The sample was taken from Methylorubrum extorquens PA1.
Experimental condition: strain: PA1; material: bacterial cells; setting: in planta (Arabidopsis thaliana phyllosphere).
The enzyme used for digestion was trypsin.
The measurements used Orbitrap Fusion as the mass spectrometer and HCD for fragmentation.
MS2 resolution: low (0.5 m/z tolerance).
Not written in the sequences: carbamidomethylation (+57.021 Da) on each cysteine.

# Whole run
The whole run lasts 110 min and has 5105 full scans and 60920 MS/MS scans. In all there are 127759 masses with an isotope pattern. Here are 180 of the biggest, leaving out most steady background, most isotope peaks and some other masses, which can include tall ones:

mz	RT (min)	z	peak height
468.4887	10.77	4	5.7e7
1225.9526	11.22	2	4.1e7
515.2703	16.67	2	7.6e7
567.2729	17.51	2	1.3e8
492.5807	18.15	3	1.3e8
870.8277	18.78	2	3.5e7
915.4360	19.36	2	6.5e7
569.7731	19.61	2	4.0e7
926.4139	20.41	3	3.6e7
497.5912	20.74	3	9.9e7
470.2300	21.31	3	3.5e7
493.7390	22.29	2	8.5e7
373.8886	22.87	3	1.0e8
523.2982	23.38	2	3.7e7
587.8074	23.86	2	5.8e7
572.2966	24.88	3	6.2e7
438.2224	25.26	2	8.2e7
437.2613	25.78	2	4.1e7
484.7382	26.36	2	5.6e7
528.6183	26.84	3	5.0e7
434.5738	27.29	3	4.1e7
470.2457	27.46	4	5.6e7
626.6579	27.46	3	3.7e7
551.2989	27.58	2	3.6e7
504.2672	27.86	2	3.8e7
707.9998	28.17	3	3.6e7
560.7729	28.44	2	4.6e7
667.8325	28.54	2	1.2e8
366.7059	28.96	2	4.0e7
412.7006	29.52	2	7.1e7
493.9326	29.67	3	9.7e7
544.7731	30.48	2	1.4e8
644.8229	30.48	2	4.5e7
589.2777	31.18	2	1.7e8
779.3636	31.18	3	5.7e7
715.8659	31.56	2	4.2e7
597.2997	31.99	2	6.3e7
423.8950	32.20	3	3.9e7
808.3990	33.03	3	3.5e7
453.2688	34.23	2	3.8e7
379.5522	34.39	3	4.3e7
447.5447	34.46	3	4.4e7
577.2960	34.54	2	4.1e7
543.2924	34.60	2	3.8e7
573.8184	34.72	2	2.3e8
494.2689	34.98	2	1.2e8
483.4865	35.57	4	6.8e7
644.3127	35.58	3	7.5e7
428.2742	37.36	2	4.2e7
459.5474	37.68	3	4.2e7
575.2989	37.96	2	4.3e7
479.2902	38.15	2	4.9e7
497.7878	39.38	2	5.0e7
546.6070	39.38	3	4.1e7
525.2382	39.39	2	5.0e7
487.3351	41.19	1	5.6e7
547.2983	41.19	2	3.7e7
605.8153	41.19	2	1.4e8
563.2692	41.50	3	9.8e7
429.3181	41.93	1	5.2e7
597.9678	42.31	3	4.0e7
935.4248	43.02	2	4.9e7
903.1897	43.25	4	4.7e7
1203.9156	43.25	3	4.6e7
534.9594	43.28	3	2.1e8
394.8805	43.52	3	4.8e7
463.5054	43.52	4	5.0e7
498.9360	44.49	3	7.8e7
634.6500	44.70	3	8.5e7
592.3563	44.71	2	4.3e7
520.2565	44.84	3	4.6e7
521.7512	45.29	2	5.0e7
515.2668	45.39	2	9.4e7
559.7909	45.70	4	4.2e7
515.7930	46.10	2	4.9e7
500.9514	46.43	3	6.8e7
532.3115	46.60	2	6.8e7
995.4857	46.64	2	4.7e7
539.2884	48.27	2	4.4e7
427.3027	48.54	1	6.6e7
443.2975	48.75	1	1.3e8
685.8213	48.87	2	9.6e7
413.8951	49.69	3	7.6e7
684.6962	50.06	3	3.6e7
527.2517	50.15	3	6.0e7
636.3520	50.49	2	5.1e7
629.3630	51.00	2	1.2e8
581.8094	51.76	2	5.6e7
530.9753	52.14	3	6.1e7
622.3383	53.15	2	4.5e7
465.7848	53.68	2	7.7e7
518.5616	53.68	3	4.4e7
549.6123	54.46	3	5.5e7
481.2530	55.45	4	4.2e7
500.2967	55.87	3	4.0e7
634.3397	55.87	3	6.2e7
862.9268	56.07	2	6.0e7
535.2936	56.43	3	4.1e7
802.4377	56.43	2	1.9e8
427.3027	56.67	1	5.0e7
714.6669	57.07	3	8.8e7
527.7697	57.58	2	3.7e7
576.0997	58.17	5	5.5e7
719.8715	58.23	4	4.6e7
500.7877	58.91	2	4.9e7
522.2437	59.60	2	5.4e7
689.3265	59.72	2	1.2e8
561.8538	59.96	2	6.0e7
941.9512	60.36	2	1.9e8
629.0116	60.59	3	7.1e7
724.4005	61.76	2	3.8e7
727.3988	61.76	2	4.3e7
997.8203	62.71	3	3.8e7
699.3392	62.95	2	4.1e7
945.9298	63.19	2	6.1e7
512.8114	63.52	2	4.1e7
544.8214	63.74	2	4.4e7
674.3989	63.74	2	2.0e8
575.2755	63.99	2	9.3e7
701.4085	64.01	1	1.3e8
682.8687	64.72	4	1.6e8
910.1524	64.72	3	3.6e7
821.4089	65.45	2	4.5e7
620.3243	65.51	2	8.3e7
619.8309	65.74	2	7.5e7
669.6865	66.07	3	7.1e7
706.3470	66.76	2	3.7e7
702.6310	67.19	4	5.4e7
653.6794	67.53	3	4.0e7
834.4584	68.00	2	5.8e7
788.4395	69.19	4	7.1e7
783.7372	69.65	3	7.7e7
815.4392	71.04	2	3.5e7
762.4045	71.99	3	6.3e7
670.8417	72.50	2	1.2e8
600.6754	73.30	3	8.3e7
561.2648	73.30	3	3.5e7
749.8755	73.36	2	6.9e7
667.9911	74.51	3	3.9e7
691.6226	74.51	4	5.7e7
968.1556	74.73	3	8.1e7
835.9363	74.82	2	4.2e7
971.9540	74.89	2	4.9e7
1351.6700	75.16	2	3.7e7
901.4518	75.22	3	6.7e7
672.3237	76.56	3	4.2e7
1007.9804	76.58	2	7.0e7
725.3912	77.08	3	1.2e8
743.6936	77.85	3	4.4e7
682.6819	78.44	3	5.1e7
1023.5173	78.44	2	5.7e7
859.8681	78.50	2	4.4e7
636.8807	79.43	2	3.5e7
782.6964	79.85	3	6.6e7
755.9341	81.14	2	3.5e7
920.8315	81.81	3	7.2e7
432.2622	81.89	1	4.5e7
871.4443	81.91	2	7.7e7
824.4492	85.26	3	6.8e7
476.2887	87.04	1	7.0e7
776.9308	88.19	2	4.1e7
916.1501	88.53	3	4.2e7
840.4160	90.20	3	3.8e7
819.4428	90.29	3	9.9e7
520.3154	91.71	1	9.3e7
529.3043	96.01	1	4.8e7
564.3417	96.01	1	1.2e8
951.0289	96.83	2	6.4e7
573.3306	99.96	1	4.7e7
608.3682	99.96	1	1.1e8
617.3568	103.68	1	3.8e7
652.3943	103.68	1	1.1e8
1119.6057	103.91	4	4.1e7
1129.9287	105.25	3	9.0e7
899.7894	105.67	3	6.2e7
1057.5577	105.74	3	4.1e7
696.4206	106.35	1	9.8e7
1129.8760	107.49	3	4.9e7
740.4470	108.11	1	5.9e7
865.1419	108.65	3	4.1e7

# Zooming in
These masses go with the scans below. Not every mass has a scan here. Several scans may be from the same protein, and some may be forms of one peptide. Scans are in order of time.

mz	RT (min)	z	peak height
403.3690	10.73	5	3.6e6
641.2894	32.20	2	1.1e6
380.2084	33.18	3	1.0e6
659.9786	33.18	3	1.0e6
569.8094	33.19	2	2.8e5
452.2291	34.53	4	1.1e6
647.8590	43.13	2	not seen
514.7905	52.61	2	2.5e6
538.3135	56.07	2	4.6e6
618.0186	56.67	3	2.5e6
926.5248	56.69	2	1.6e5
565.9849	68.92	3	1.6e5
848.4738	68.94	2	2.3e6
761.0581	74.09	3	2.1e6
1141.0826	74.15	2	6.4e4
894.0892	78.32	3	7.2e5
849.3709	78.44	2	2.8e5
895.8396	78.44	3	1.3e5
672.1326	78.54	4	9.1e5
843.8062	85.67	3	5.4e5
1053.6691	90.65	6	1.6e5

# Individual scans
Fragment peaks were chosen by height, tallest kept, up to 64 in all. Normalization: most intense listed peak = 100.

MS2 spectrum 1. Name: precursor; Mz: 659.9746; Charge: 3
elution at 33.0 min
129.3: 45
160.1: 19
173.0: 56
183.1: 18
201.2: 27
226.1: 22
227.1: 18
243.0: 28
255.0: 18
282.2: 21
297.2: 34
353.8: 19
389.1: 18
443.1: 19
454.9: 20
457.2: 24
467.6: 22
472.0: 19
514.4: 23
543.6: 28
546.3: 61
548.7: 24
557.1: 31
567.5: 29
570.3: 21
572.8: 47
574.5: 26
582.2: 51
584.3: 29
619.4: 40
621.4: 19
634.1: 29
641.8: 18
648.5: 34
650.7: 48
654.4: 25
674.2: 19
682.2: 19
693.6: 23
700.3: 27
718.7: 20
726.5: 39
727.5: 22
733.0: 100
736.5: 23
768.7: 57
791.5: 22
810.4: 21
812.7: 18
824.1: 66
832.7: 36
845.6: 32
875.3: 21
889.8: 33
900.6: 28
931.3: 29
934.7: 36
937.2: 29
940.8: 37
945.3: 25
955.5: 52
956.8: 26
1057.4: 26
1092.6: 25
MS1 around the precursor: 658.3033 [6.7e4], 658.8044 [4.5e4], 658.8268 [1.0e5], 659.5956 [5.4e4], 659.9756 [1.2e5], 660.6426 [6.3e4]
Fragment matches: no assignments
Peptide matches: no reliable match

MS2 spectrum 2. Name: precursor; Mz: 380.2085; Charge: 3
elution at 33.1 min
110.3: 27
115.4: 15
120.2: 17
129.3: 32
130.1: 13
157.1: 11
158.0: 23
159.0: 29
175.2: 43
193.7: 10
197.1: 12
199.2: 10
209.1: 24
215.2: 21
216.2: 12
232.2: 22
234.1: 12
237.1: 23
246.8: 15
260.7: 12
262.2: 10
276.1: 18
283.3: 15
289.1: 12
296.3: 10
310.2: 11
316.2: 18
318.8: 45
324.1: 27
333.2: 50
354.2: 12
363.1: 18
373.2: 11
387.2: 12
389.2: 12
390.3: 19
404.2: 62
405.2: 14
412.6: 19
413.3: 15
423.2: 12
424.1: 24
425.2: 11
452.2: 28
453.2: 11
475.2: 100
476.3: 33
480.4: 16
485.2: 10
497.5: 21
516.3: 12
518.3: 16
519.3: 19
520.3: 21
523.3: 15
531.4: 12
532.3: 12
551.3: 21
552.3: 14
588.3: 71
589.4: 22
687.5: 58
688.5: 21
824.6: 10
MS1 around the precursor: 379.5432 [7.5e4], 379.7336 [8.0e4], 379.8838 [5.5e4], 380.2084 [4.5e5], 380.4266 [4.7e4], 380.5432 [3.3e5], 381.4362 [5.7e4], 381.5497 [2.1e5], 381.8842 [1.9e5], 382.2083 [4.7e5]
Fragment matches:
| m/z | ion |
|---|---|
| 129.3 | b2 |
| 157.1 | y1-H2O |
| 159.0 | imm. W |
| 175.2 | y1 |
| 215.2 | y2-NH3 |
| 232.2 | y2 |
| 316.2 | y3-NH3 |
| 333.2 | y3 |
| 387.2 | y4-NH3 |
| 404.2 | y4 |
| 405.2 | y4 iso1 |
| 452.2 | b4 |
| 453.2 | b4 iso1 |
| 475.2 | y5 |
| 476.3 | y5 iso1 |
| 551.3 | b5 |
| 588.3 | y6 |
| 589.4 | y6 iso1 |
| 687.5 | y7 |
| 688.5 | y7 iso1 |
| 824.6 | y8 |
Peptide matches:
1. AGWHVIAATGR, 0.99

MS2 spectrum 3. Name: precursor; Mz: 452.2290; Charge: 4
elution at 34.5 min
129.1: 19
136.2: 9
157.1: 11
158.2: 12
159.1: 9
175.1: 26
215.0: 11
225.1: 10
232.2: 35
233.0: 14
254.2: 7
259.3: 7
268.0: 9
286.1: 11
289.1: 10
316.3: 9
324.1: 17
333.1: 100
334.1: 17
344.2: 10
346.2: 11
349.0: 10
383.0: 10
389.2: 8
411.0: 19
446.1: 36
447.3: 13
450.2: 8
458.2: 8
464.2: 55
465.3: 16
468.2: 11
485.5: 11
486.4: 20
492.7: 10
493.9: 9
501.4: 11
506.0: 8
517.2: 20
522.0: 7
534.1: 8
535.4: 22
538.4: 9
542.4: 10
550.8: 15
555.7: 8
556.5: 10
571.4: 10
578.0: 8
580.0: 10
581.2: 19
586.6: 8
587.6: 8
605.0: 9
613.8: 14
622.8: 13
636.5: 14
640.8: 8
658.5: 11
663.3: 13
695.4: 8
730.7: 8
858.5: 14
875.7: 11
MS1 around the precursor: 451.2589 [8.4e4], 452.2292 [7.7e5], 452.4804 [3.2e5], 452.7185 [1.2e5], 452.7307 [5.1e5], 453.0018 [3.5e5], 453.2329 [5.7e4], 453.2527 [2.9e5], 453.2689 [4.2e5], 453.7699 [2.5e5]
Fragment matches:
| m/z | ion |
|---|---|
| 136.2 | imm. Y |
| 157.1 | y1-H2O |
| 175.1 | y1 |
| 232.2 | y2 |
| 324.1 | b3 |
| 333.1 | y3 |
| 411.0 | b4 or y8++ |
| 446.1 | y4-H2O |
| 447.3 | y4-H2O iso1 |
| 450.2 | b5-H2O |
| 464.2 | y4 |
| 465.3 | y4 iso1 |
| 468.2 | b5 |
| 493.9 | b9++ |
| 535.4 | y5 |
| 556.5 | y10++ |
| 580.0 | b11++ |
| 581.2 | b6 |
| 636.5 | b12++ |
| 695.4 | b7 |
| 858.5 | b8 |
Peptide matches:
1. VSHSGLNYKDGLAMTGR, 0.99

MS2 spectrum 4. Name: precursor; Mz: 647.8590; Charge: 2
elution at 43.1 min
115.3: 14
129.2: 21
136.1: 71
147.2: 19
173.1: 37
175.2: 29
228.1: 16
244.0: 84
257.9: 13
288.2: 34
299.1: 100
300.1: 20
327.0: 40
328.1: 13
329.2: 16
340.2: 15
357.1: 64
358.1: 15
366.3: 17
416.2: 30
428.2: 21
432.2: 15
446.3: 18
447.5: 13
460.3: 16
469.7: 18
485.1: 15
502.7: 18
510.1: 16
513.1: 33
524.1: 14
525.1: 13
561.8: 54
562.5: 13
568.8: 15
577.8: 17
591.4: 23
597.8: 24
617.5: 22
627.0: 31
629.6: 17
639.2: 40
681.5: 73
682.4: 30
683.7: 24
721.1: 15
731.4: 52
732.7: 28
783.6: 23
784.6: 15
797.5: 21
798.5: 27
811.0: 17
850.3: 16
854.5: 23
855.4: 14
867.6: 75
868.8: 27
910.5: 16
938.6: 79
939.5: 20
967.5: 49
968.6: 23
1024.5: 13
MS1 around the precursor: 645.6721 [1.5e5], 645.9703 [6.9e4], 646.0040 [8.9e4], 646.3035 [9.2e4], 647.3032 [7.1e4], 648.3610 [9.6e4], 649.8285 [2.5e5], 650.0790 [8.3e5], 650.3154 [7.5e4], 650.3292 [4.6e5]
Fragment matches:
| m/z | ion |
|---|---|
| 129.2 | y1-H2O |
| 147.2 | y1 |
| 173.1 | b1 |
| 244.0 | b2 |
| 329.2 | a3 |
| 357.1 | b3 |
| 358.1 | b3 iso1 |
| 428.2 | b4 or y4 |
| 485.1 | b5 |
| 561.8 | y11++ |
| 639.2 | p-H2O++ |
| 681.5 | y6 |
| 682.4 | y6 iso1 |
| 867.6 | y8 |
| 868.8 | y8 iso1 |
| 938.6 | y9 |
| 939.5 | y9 iso1 |
Peptide matches:
1. [+43.0058]-EALAGEPRPLAK, 0.90

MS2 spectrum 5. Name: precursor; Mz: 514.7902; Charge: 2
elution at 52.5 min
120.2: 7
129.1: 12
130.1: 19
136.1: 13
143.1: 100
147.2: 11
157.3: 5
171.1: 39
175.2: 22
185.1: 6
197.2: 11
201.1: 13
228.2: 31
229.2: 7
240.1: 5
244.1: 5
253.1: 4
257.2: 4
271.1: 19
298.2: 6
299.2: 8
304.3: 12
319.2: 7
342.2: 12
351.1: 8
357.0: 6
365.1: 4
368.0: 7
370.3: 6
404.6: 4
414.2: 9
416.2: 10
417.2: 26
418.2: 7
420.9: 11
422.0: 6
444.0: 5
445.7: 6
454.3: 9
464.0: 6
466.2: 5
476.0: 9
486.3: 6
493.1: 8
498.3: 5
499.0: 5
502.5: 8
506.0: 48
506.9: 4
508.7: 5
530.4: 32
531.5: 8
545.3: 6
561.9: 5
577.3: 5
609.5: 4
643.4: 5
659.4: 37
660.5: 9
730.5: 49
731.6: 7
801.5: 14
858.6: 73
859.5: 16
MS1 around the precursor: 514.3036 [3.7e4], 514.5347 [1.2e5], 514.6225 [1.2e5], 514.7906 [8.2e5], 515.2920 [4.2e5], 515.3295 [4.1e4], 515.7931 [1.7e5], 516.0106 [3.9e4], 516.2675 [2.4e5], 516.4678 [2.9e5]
Fragment matches:
| m/z | ion |
|---|---|
| 143.1 | a2 |
| 171.1 | b2 |
| 175.2 | y1 |
| 228.2 | b3 |
| 299.2 | b4 |
| 304.3 | y2 |
| 370.3 | b5 |
| 417.2 | y3 |
| 418.2 | y3 iso1 |
| 420.9 | y8-H2O++ |
| 486.3 | y9++ |
| 506.0 | p-H2O++ |
| 530.4 | y4 |
| 531.5 | y4 iso1 |
| 659.4 | y5 |
| 660.5 | y5 iso1 |
| 730.5 | y6 |
| 731.6 | y6 iso1 |
| 801.5 | y7 |
| 858.6 | y8 |
| 859.5 | y8 iso1 |
Peptide matches:
1. GLGAAEILER, 0.99

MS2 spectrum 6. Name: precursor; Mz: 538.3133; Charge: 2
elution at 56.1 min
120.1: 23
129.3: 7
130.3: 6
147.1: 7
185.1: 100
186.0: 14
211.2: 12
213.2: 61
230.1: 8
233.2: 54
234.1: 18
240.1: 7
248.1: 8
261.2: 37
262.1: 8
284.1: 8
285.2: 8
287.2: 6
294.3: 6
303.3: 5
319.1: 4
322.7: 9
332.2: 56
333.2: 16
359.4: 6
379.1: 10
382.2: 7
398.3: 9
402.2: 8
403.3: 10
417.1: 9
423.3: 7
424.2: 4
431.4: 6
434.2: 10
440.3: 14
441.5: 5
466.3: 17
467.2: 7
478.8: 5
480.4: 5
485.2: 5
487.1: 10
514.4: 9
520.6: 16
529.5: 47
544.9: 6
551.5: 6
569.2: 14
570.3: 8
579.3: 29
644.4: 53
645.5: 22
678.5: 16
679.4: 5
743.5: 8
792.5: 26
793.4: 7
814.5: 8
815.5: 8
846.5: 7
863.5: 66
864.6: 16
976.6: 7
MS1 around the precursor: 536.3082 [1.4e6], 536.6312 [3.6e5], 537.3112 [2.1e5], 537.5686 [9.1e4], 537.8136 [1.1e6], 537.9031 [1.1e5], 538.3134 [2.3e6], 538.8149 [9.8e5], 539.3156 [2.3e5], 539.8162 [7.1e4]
Fragment matches:
| m/z | ion |
|---|---|
| 147.1 | y1 |
| 185.1 | a2 |
| 213.2 | b2 |
| 230.1 | y2-H2O |
| 248.1 | y2 |
| 284.1 | b3 |
| 379.1 | y3 |
| 398.3 | b4 |
| 466.3 | y4 |
| 467.2 | y4 iso1 |
| 529.5 | p-H2O++ |
| 579.3 | y5 |
| 678.5 | y6 |
| 792.5 | y7 |
| 793.4 | y7 iso1 |
| 846.5 | y8-NH3 |
| 863.5 | y8 |
| 864.6 | y8 iso1 |
| 976.6 | y9 |
Peptide matches:
1. VLANVLSMTK, 0.99

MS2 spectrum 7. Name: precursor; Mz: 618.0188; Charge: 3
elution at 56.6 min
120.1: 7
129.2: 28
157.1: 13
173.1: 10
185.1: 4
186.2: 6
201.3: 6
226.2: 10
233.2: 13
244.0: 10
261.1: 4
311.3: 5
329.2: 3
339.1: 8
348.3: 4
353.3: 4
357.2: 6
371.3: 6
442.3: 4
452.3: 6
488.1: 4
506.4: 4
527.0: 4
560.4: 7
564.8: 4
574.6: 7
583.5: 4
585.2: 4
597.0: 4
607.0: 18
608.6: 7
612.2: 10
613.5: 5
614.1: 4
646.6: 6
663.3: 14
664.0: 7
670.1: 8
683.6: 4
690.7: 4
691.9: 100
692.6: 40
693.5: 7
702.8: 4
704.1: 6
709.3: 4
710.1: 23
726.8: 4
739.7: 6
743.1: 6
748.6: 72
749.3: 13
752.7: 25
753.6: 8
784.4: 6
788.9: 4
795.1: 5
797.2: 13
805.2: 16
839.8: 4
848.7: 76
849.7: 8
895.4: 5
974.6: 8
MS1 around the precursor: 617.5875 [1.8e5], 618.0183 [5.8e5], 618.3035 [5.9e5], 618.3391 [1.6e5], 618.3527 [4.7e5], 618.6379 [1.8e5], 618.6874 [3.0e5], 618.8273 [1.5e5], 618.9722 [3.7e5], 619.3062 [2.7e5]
Fragment matches:
| m/z | ion |
|---|---|
| 129.2 | a2 |
| 157.1 | b2 |
| 226.2 | b3-H2O |
| 244.0 | b3 |
| 339.1 | b4-H2O |
| 357.2 | b4 |
| 506.4 | y9++ |
| 607.0 | y11++ |
| 612.2 | p-H2O+++ |
| 613.5 | y5 |
| 663.3 | y12++ |
| 691.9 | y13++ |
| 710.1 | y6 |
| 748.6 | y14++ |
| 805.2 | y15++ |
| 848.7 | y16++ |
| 895.4 | y8-NH3 |
Peptide matches:
1. GVSLLGINSVTTPQGPRR, 0.99

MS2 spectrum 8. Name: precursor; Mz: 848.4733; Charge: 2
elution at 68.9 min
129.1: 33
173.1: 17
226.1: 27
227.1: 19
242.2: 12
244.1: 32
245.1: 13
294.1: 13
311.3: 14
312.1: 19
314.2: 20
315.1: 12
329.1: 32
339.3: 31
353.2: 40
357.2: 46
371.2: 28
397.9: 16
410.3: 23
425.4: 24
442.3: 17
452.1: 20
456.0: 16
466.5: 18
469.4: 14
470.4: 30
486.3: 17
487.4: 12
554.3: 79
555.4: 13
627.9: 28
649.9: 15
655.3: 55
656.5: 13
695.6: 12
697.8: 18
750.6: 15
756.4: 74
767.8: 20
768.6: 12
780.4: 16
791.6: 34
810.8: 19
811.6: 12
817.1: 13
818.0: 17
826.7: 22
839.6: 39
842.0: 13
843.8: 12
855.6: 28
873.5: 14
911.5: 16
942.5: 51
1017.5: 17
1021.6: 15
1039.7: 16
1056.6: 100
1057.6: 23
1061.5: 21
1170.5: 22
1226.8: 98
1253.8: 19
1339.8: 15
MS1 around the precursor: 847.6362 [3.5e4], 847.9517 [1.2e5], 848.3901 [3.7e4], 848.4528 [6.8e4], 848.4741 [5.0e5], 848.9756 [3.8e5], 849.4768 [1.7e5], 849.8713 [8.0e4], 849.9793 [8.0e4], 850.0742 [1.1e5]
Against scan 7, this peptide measures about 156.10 Da lighter. Recurring here: scan 7's b3 and b4. Moved by the same mass: scan 7's y6 to 554.3 (y5 here).
Fragment matches:
| m/z | ion |
|---|---|
| 129.1 | a2 |
| 226.1 | b3-H2O |
| 244.1 | b3 |
| 329.1 | y3 |
| 339.3 | b4-H2O |
| 357.2 | b4 |
| 442.3 | a5 |
| 470.4 | b5 |
| 554.3 | y5 |
| 555.4 | y5 iso1 |
| 655.3 | y6 |
| 756.4 | y7 |
| 839.6 | p-H2O++ |
| 855.6 | y8 |
| 942.5 | y9 |
| 1056.6 | y10 |
| 1057.6 | y10 iso1 |
| 1226.8 | y12 |
| 1339.8 | y13 |
Peptide matches:
1. GVSLLGINSVTTPQGPR, 0.99

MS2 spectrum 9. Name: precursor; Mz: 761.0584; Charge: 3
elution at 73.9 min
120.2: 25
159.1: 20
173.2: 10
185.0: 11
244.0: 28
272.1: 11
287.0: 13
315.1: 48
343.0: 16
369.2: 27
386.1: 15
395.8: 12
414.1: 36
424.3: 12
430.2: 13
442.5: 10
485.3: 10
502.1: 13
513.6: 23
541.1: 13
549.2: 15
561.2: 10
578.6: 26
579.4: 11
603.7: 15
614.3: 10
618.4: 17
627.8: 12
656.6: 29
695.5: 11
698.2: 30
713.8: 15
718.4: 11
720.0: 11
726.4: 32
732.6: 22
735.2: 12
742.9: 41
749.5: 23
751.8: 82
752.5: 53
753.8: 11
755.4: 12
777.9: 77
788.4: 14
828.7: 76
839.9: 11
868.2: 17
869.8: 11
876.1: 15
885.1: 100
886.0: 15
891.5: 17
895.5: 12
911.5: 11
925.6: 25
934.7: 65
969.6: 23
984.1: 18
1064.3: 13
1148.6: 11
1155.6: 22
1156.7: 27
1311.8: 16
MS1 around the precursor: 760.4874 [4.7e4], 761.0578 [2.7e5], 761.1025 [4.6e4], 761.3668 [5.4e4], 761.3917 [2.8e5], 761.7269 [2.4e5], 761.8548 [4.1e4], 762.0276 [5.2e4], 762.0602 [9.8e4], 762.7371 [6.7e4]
Fragment matches:
| m/z | ion |
|---|---|
| 159.1 | imm. W |
| 244.0 | b3 |
| 315.1 | b4 |
| 414.1 | b5 |
| 485.3 | y9++ or a6 |
| 561.2 | y5 |
| 578.6 | y11++ |
| 618.4 | y6 |
| 627.8 | y12++ |
| 656.6 | y13++ or y19+++ |
| 749.5 | y14++ |
| 755.4 | p-H2O+++ |
| 777.9 | y15++ |
| 828.7 | y16++ |
| 868.2 | y8 |
| 885.1 | y17++ |
| 934.7 | y18++ |
| 969.6 | y9 |
| 984.1 | y19++ |
| 1155.6 | y11 |
| 1311.8 | y13 |
Peptide matches:
1. AGDAVVLTGWGVGETHLGGLSER, 0.99

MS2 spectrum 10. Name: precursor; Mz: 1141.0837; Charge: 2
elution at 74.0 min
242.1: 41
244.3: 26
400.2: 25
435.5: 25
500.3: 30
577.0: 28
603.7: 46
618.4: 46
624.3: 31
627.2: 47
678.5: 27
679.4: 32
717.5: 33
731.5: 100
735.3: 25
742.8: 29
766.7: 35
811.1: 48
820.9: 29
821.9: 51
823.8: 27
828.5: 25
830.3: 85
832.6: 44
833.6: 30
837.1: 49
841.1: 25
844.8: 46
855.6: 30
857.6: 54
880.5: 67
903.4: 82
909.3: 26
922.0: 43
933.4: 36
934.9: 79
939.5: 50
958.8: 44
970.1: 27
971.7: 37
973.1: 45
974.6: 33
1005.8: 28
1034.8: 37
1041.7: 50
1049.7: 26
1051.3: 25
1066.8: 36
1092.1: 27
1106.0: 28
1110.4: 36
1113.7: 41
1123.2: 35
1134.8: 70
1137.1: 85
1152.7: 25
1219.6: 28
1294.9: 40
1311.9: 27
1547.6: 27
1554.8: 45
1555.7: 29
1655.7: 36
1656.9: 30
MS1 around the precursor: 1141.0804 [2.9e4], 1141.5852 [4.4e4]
The same neutral mass as scan 9, at another charge and at about the same time. The peaks in common include that scan's b3, y6, y13 and y16++.
Fragment matches:
| m/z | ion |
|---|---|
| 244.3 | b3 |
| 618.4 | y6 |
| 731.5 | y7 |
| 828.5 | y16++ |
| 832.6 | b17++ |
| 1106.0 | y22++ |
| 1311.9 | y13 |
| 1554.8 | y15 |
| 1555.7 | y15 iso1 |
| 1655.7 | y16 |
| 1656.9 | y16 iso1 |
Peptide matches:
1. AGDAVVLTGWGVGETHLGGLSER, 0.90

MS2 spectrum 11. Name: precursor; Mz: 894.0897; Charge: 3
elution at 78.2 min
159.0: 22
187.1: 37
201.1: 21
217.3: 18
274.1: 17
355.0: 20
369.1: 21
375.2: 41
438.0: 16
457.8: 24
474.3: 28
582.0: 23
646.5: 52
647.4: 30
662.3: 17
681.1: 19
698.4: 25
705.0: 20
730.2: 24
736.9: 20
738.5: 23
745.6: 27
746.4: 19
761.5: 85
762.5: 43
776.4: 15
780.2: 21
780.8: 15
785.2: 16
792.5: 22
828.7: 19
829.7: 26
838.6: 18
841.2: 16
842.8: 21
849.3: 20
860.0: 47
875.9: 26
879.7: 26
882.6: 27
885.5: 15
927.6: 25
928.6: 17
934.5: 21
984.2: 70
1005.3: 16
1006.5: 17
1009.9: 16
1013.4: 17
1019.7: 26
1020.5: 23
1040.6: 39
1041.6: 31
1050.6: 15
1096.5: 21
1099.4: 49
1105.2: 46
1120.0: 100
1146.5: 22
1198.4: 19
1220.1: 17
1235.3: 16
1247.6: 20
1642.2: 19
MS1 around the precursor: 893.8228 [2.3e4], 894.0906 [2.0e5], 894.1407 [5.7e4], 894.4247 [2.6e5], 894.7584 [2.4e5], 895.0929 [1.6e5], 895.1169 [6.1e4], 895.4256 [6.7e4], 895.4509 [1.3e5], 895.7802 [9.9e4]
Fragment matches:
| m/z | ion |
|---|---|
| 187.1 | b2 |
| 274.1 | y2 |
| 375.2 | y3 |
| 474.3 | y4 |
| 646.5 | y6 |
| 681.1 | b13++ |
| 745.6 | b14++ |
| 761.5 | y7 |
| 762.5 | y7 iso1 |
| 780.8 | b15++ |
| 838.6 | b16++ |
| 849.3 | y15++ |
| 927.6 | y16++ |
| 984.2 | y17++ |
| 1019.7 | y18++ |
| 1120.0 | y20++ |
| 1247.6 | y23++ |
Peptide matches:
1. GEAGQSLALRDFDEADLMDGDVTVR, 0.99

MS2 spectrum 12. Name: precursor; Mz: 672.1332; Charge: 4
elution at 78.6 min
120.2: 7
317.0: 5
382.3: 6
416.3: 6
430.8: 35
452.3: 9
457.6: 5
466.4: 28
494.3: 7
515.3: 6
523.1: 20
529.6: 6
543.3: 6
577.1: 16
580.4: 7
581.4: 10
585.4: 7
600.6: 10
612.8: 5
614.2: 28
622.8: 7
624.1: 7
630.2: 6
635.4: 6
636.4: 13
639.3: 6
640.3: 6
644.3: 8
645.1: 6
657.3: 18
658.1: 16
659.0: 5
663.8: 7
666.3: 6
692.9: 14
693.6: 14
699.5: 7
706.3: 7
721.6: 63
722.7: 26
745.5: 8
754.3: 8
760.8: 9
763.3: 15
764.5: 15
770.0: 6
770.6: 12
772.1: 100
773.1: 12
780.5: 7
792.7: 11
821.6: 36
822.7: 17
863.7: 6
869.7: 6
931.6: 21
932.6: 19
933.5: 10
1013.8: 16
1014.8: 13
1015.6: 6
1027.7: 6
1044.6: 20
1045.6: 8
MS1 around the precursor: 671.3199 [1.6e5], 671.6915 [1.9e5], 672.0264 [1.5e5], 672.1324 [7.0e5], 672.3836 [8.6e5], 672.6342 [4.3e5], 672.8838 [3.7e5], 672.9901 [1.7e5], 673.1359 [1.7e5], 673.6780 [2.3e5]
Fragment matches:
| m/z | ion |
|---|---|
| 382.3 | b8++ |
| 416.3 | y3 |
| 430.8 | b9++ |
| 466.4 | b10++ |
| 523.1 | b11++ |
| 529.6 | y4 |
| 585.4 | y12++ |
| 600.6 | y5 |
| 622.8 | b13++ |
| 635.4 | b6 |
| 657.3 | y14++ |
| 692.9 | y15++ |
| 699.5 | y6 |
| 706.3 | b7 |
| 721.6 | y16++ |
| 763.3 | b8 |
| 770.6 | y7 |
| 772.1 | y17++ |
| 821.6 | y18++ |
| 869.7 | y8 |
| 931.6 | b10 |
| 1013.8 | y10 |
| 1014.8 | y10 iso1 |
| 1044.6 | b11 |
| 1045.6 | b11 iso1 |
Peptide matches:
1. HGLTPEAGPALVTGASGGVGSVAVALLKR, 0.99

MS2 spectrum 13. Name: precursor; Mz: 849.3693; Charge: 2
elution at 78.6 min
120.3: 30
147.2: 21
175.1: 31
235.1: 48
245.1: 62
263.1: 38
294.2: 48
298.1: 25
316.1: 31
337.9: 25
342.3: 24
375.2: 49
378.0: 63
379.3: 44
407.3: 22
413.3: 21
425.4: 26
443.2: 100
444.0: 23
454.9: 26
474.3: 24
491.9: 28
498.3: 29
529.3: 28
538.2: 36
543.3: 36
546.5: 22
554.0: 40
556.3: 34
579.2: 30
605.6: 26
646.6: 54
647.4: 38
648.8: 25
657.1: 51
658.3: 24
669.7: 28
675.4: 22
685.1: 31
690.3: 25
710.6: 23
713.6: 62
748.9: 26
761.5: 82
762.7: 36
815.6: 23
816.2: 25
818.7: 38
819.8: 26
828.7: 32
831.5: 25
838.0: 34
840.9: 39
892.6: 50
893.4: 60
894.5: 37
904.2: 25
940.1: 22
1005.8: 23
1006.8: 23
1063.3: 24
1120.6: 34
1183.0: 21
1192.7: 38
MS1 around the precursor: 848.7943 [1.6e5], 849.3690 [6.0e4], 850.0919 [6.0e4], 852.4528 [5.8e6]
Relative to scan 11, the neutral mass is about 982.52 Da lighter. Shared peaks include scan 11's y3, y4, y6 and y7.
Fragment matches:
| m/z | ion |
|---|---|
| 120.3 | imm. F |
| 175.1 | y1 |
| 235.1 | a2 |
| 245.1 | b2-H2O |
| 263.1 | b2 |
| 375.2 | y3 |
| 378.0 | b3 |
| 474.3 | y4 |
| 646.6 | y6 |
| 675.4 | b6-H2O |
| 761.5 | y7 |
| 840.9 | p-H2O++ |
| 892.6 | y8 |
| 1005.8 | y9 |
| 1120.6 | y10 |
Peptide matches:
1. DFDEADLMDGDVTVR, 0.99

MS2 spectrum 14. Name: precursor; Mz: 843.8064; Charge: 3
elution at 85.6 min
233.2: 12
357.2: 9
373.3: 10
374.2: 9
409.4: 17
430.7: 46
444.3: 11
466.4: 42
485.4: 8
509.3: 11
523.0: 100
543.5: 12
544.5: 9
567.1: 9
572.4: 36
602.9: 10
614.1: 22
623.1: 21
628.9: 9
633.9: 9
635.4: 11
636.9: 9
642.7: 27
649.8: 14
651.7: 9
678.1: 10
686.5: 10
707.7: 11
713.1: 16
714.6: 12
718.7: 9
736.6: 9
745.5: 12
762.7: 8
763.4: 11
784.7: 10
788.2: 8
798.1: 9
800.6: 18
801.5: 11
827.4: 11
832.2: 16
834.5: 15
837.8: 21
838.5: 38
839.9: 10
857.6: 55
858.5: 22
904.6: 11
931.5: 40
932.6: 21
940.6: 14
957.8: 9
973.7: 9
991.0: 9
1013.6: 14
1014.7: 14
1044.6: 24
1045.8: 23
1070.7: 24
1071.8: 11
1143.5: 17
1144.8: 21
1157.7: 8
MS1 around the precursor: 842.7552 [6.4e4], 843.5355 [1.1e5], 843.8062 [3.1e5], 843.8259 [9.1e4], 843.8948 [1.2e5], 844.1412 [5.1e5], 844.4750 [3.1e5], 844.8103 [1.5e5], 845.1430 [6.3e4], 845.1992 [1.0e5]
Compared with scan 12, this peptide measures about 156.11 Da lighter. The peaks in common include scan 12's b6, b8, b9++, b10, b10++, b11, b11++ and b13++. Shifted by that mass: that scan's y4 to 373.3 (y3 here), y5 to 444.3 (y4 here), y6 to 543.5 (y5 here), y10 to 857.6 (y9 here).
Fragment matches:
| m/z | ion |
|---|---|
| 373.3 | y3 |
| 430.7 | b9++ |
| 444.3 | y4 |
| 466.4 | b10++ |
| 523.0 | b11++ |
| 543.5 | y5 |
| 572.4 | b12++ |
| 623.1 | b13++ |
| 635.4 | b6 |
| 678.1 | b15-H2O++ |
| 763.4 | b8 |
| 800.6 | y8 |
| 801.5 | y8 iso1 |
| 857.6 | y9 |
| 858.5 | y9 iso1 |
| 931.5 | b10 |
| 932.6 | b10 iso1 |
| 1013.6 | y11 |
| 1044.6 | b11 |
| 1070.7 | y12 |
| 1071.8 | y12 iso1 |
| 1157.7 | y13 |
Peptide matches:
1. HGLTPEAGPALVTGASGGVGSVAVALLK, 0.99

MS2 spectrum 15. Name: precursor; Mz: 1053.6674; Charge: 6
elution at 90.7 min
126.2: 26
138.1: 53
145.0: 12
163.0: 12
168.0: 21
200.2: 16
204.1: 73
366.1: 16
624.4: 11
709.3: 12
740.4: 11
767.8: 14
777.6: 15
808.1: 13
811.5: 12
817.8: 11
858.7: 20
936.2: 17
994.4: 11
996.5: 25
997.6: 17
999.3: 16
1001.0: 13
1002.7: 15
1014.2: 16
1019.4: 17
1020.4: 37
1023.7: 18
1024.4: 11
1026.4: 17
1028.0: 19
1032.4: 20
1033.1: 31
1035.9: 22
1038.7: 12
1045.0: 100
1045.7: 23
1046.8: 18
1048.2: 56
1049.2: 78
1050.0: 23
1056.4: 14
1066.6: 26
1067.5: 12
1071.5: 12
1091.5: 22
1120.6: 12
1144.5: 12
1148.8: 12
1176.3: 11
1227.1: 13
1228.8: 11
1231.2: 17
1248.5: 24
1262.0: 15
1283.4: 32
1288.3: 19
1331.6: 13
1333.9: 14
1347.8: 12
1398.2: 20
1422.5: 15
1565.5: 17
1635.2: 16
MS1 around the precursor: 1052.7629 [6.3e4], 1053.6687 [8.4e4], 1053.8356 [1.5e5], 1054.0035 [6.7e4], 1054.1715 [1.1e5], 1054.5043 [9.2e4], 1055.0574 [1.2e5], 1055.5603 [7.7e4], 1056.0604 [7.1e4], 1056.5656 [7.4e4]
Fragment matches: no assignments
Peptide matches: no confident match

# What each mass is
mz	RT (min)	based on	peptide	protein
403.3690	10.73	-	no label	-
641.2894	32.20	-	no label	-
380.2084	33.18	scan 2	AGWHVIAATGR	Quinone oxidoreductase, YhdH/YhfP family (B7L159)
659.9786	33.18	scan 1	no label	-
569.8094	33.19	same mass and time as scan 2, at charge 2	AGWHVIAATGR	Quinone oxidoreductase, YhdH/YhfP family (B7L159)
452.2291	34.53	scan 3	VSHSGLNYKDGLAMTGR	Quinone oxidoreductase, YhdH/YhfP family (B7L159)
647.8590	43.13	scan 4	[+43.0058]-EALAGEPRPLAK	Quinone oxidoreductase, YhdH/YhfP family (B7L159)
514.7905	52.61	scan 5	GLGAAEILER	Quinone oxidoreductase, YhdH/YhfP family (B7L159)
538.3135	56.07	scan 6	VLANVLSMTK	Quinone oxidoreductase, YhdH/YhfP family (B7L159)
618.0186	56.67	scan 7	GVSLLGINSVTTPQGPRR	Quinone oxidoreductase, YhdH/YhfP family (B7L159)
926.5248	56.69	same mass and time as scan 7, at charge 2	GVSLLGINSVTTPQGPRR	Quinone oxidoreductase, YhdH/YhfP family (B7L159)
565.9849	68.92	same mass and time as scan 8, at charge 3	GVSLLGINSVTTPQGPR	Quinone oxidoreductase, YhdH/YhfP family (B7L159)
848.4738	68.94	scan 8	GVSLLGINSVTTPQGPR	Quinone oxidoreductase, YhdH/YhfP family (B7L159)
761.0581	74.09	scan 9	AGDAVVLTGWGVGETHLGGLSER	Quinone oxidoreductase, YhdH/YhfP family (B7L159)
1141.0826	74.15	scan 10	AGDAVVLTGWGVGETHLGGLSER	Quinone oxidoreductase, YhdH/YhfP family (B7L159)
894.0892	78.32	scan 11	GEAGQSLALRDFDEADLMDGDVTVR	Quinone oxidoreductase, YhdH/YhfP family (B7L159)
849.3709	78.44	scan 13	DFDEADLMDGDVTVR	Quinone oxidoreductase, YhdH/YhfP family (B7L159)
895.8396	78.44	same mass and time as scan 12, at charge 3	HGLTPEAGPALVTGASGGVGSVAVALLKR	Quinone oxidoreductase, YhdH/YhfP family (B7L159)
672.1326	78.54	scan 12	HGLTPEAGPALVTGASGGVGSVAVALLKR	Quinone oxidoreductase, YhdH/YhfP family (B7L159)
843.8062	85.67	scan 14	HGLTPEAGPALVTGASGGVGSVAVALLK	Quinone oxidoreductase, YhdH/YhfP family (B7L159)
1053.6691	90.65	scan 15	no label	-

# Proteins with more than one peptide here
- Scans 2, 3, 4, 5, 6, 7, 8, 9, 10, 11, 12, 13 and 14: 12 peptides of Quinone oxidoreductase, YhdH/YhfP family (Mchl_4187, B7L159, Methylorubrum extorquens). These scans cover residues 12-53, 82-104, 144-183, 192-213, 227-236 and 263-280 of its 332 residues.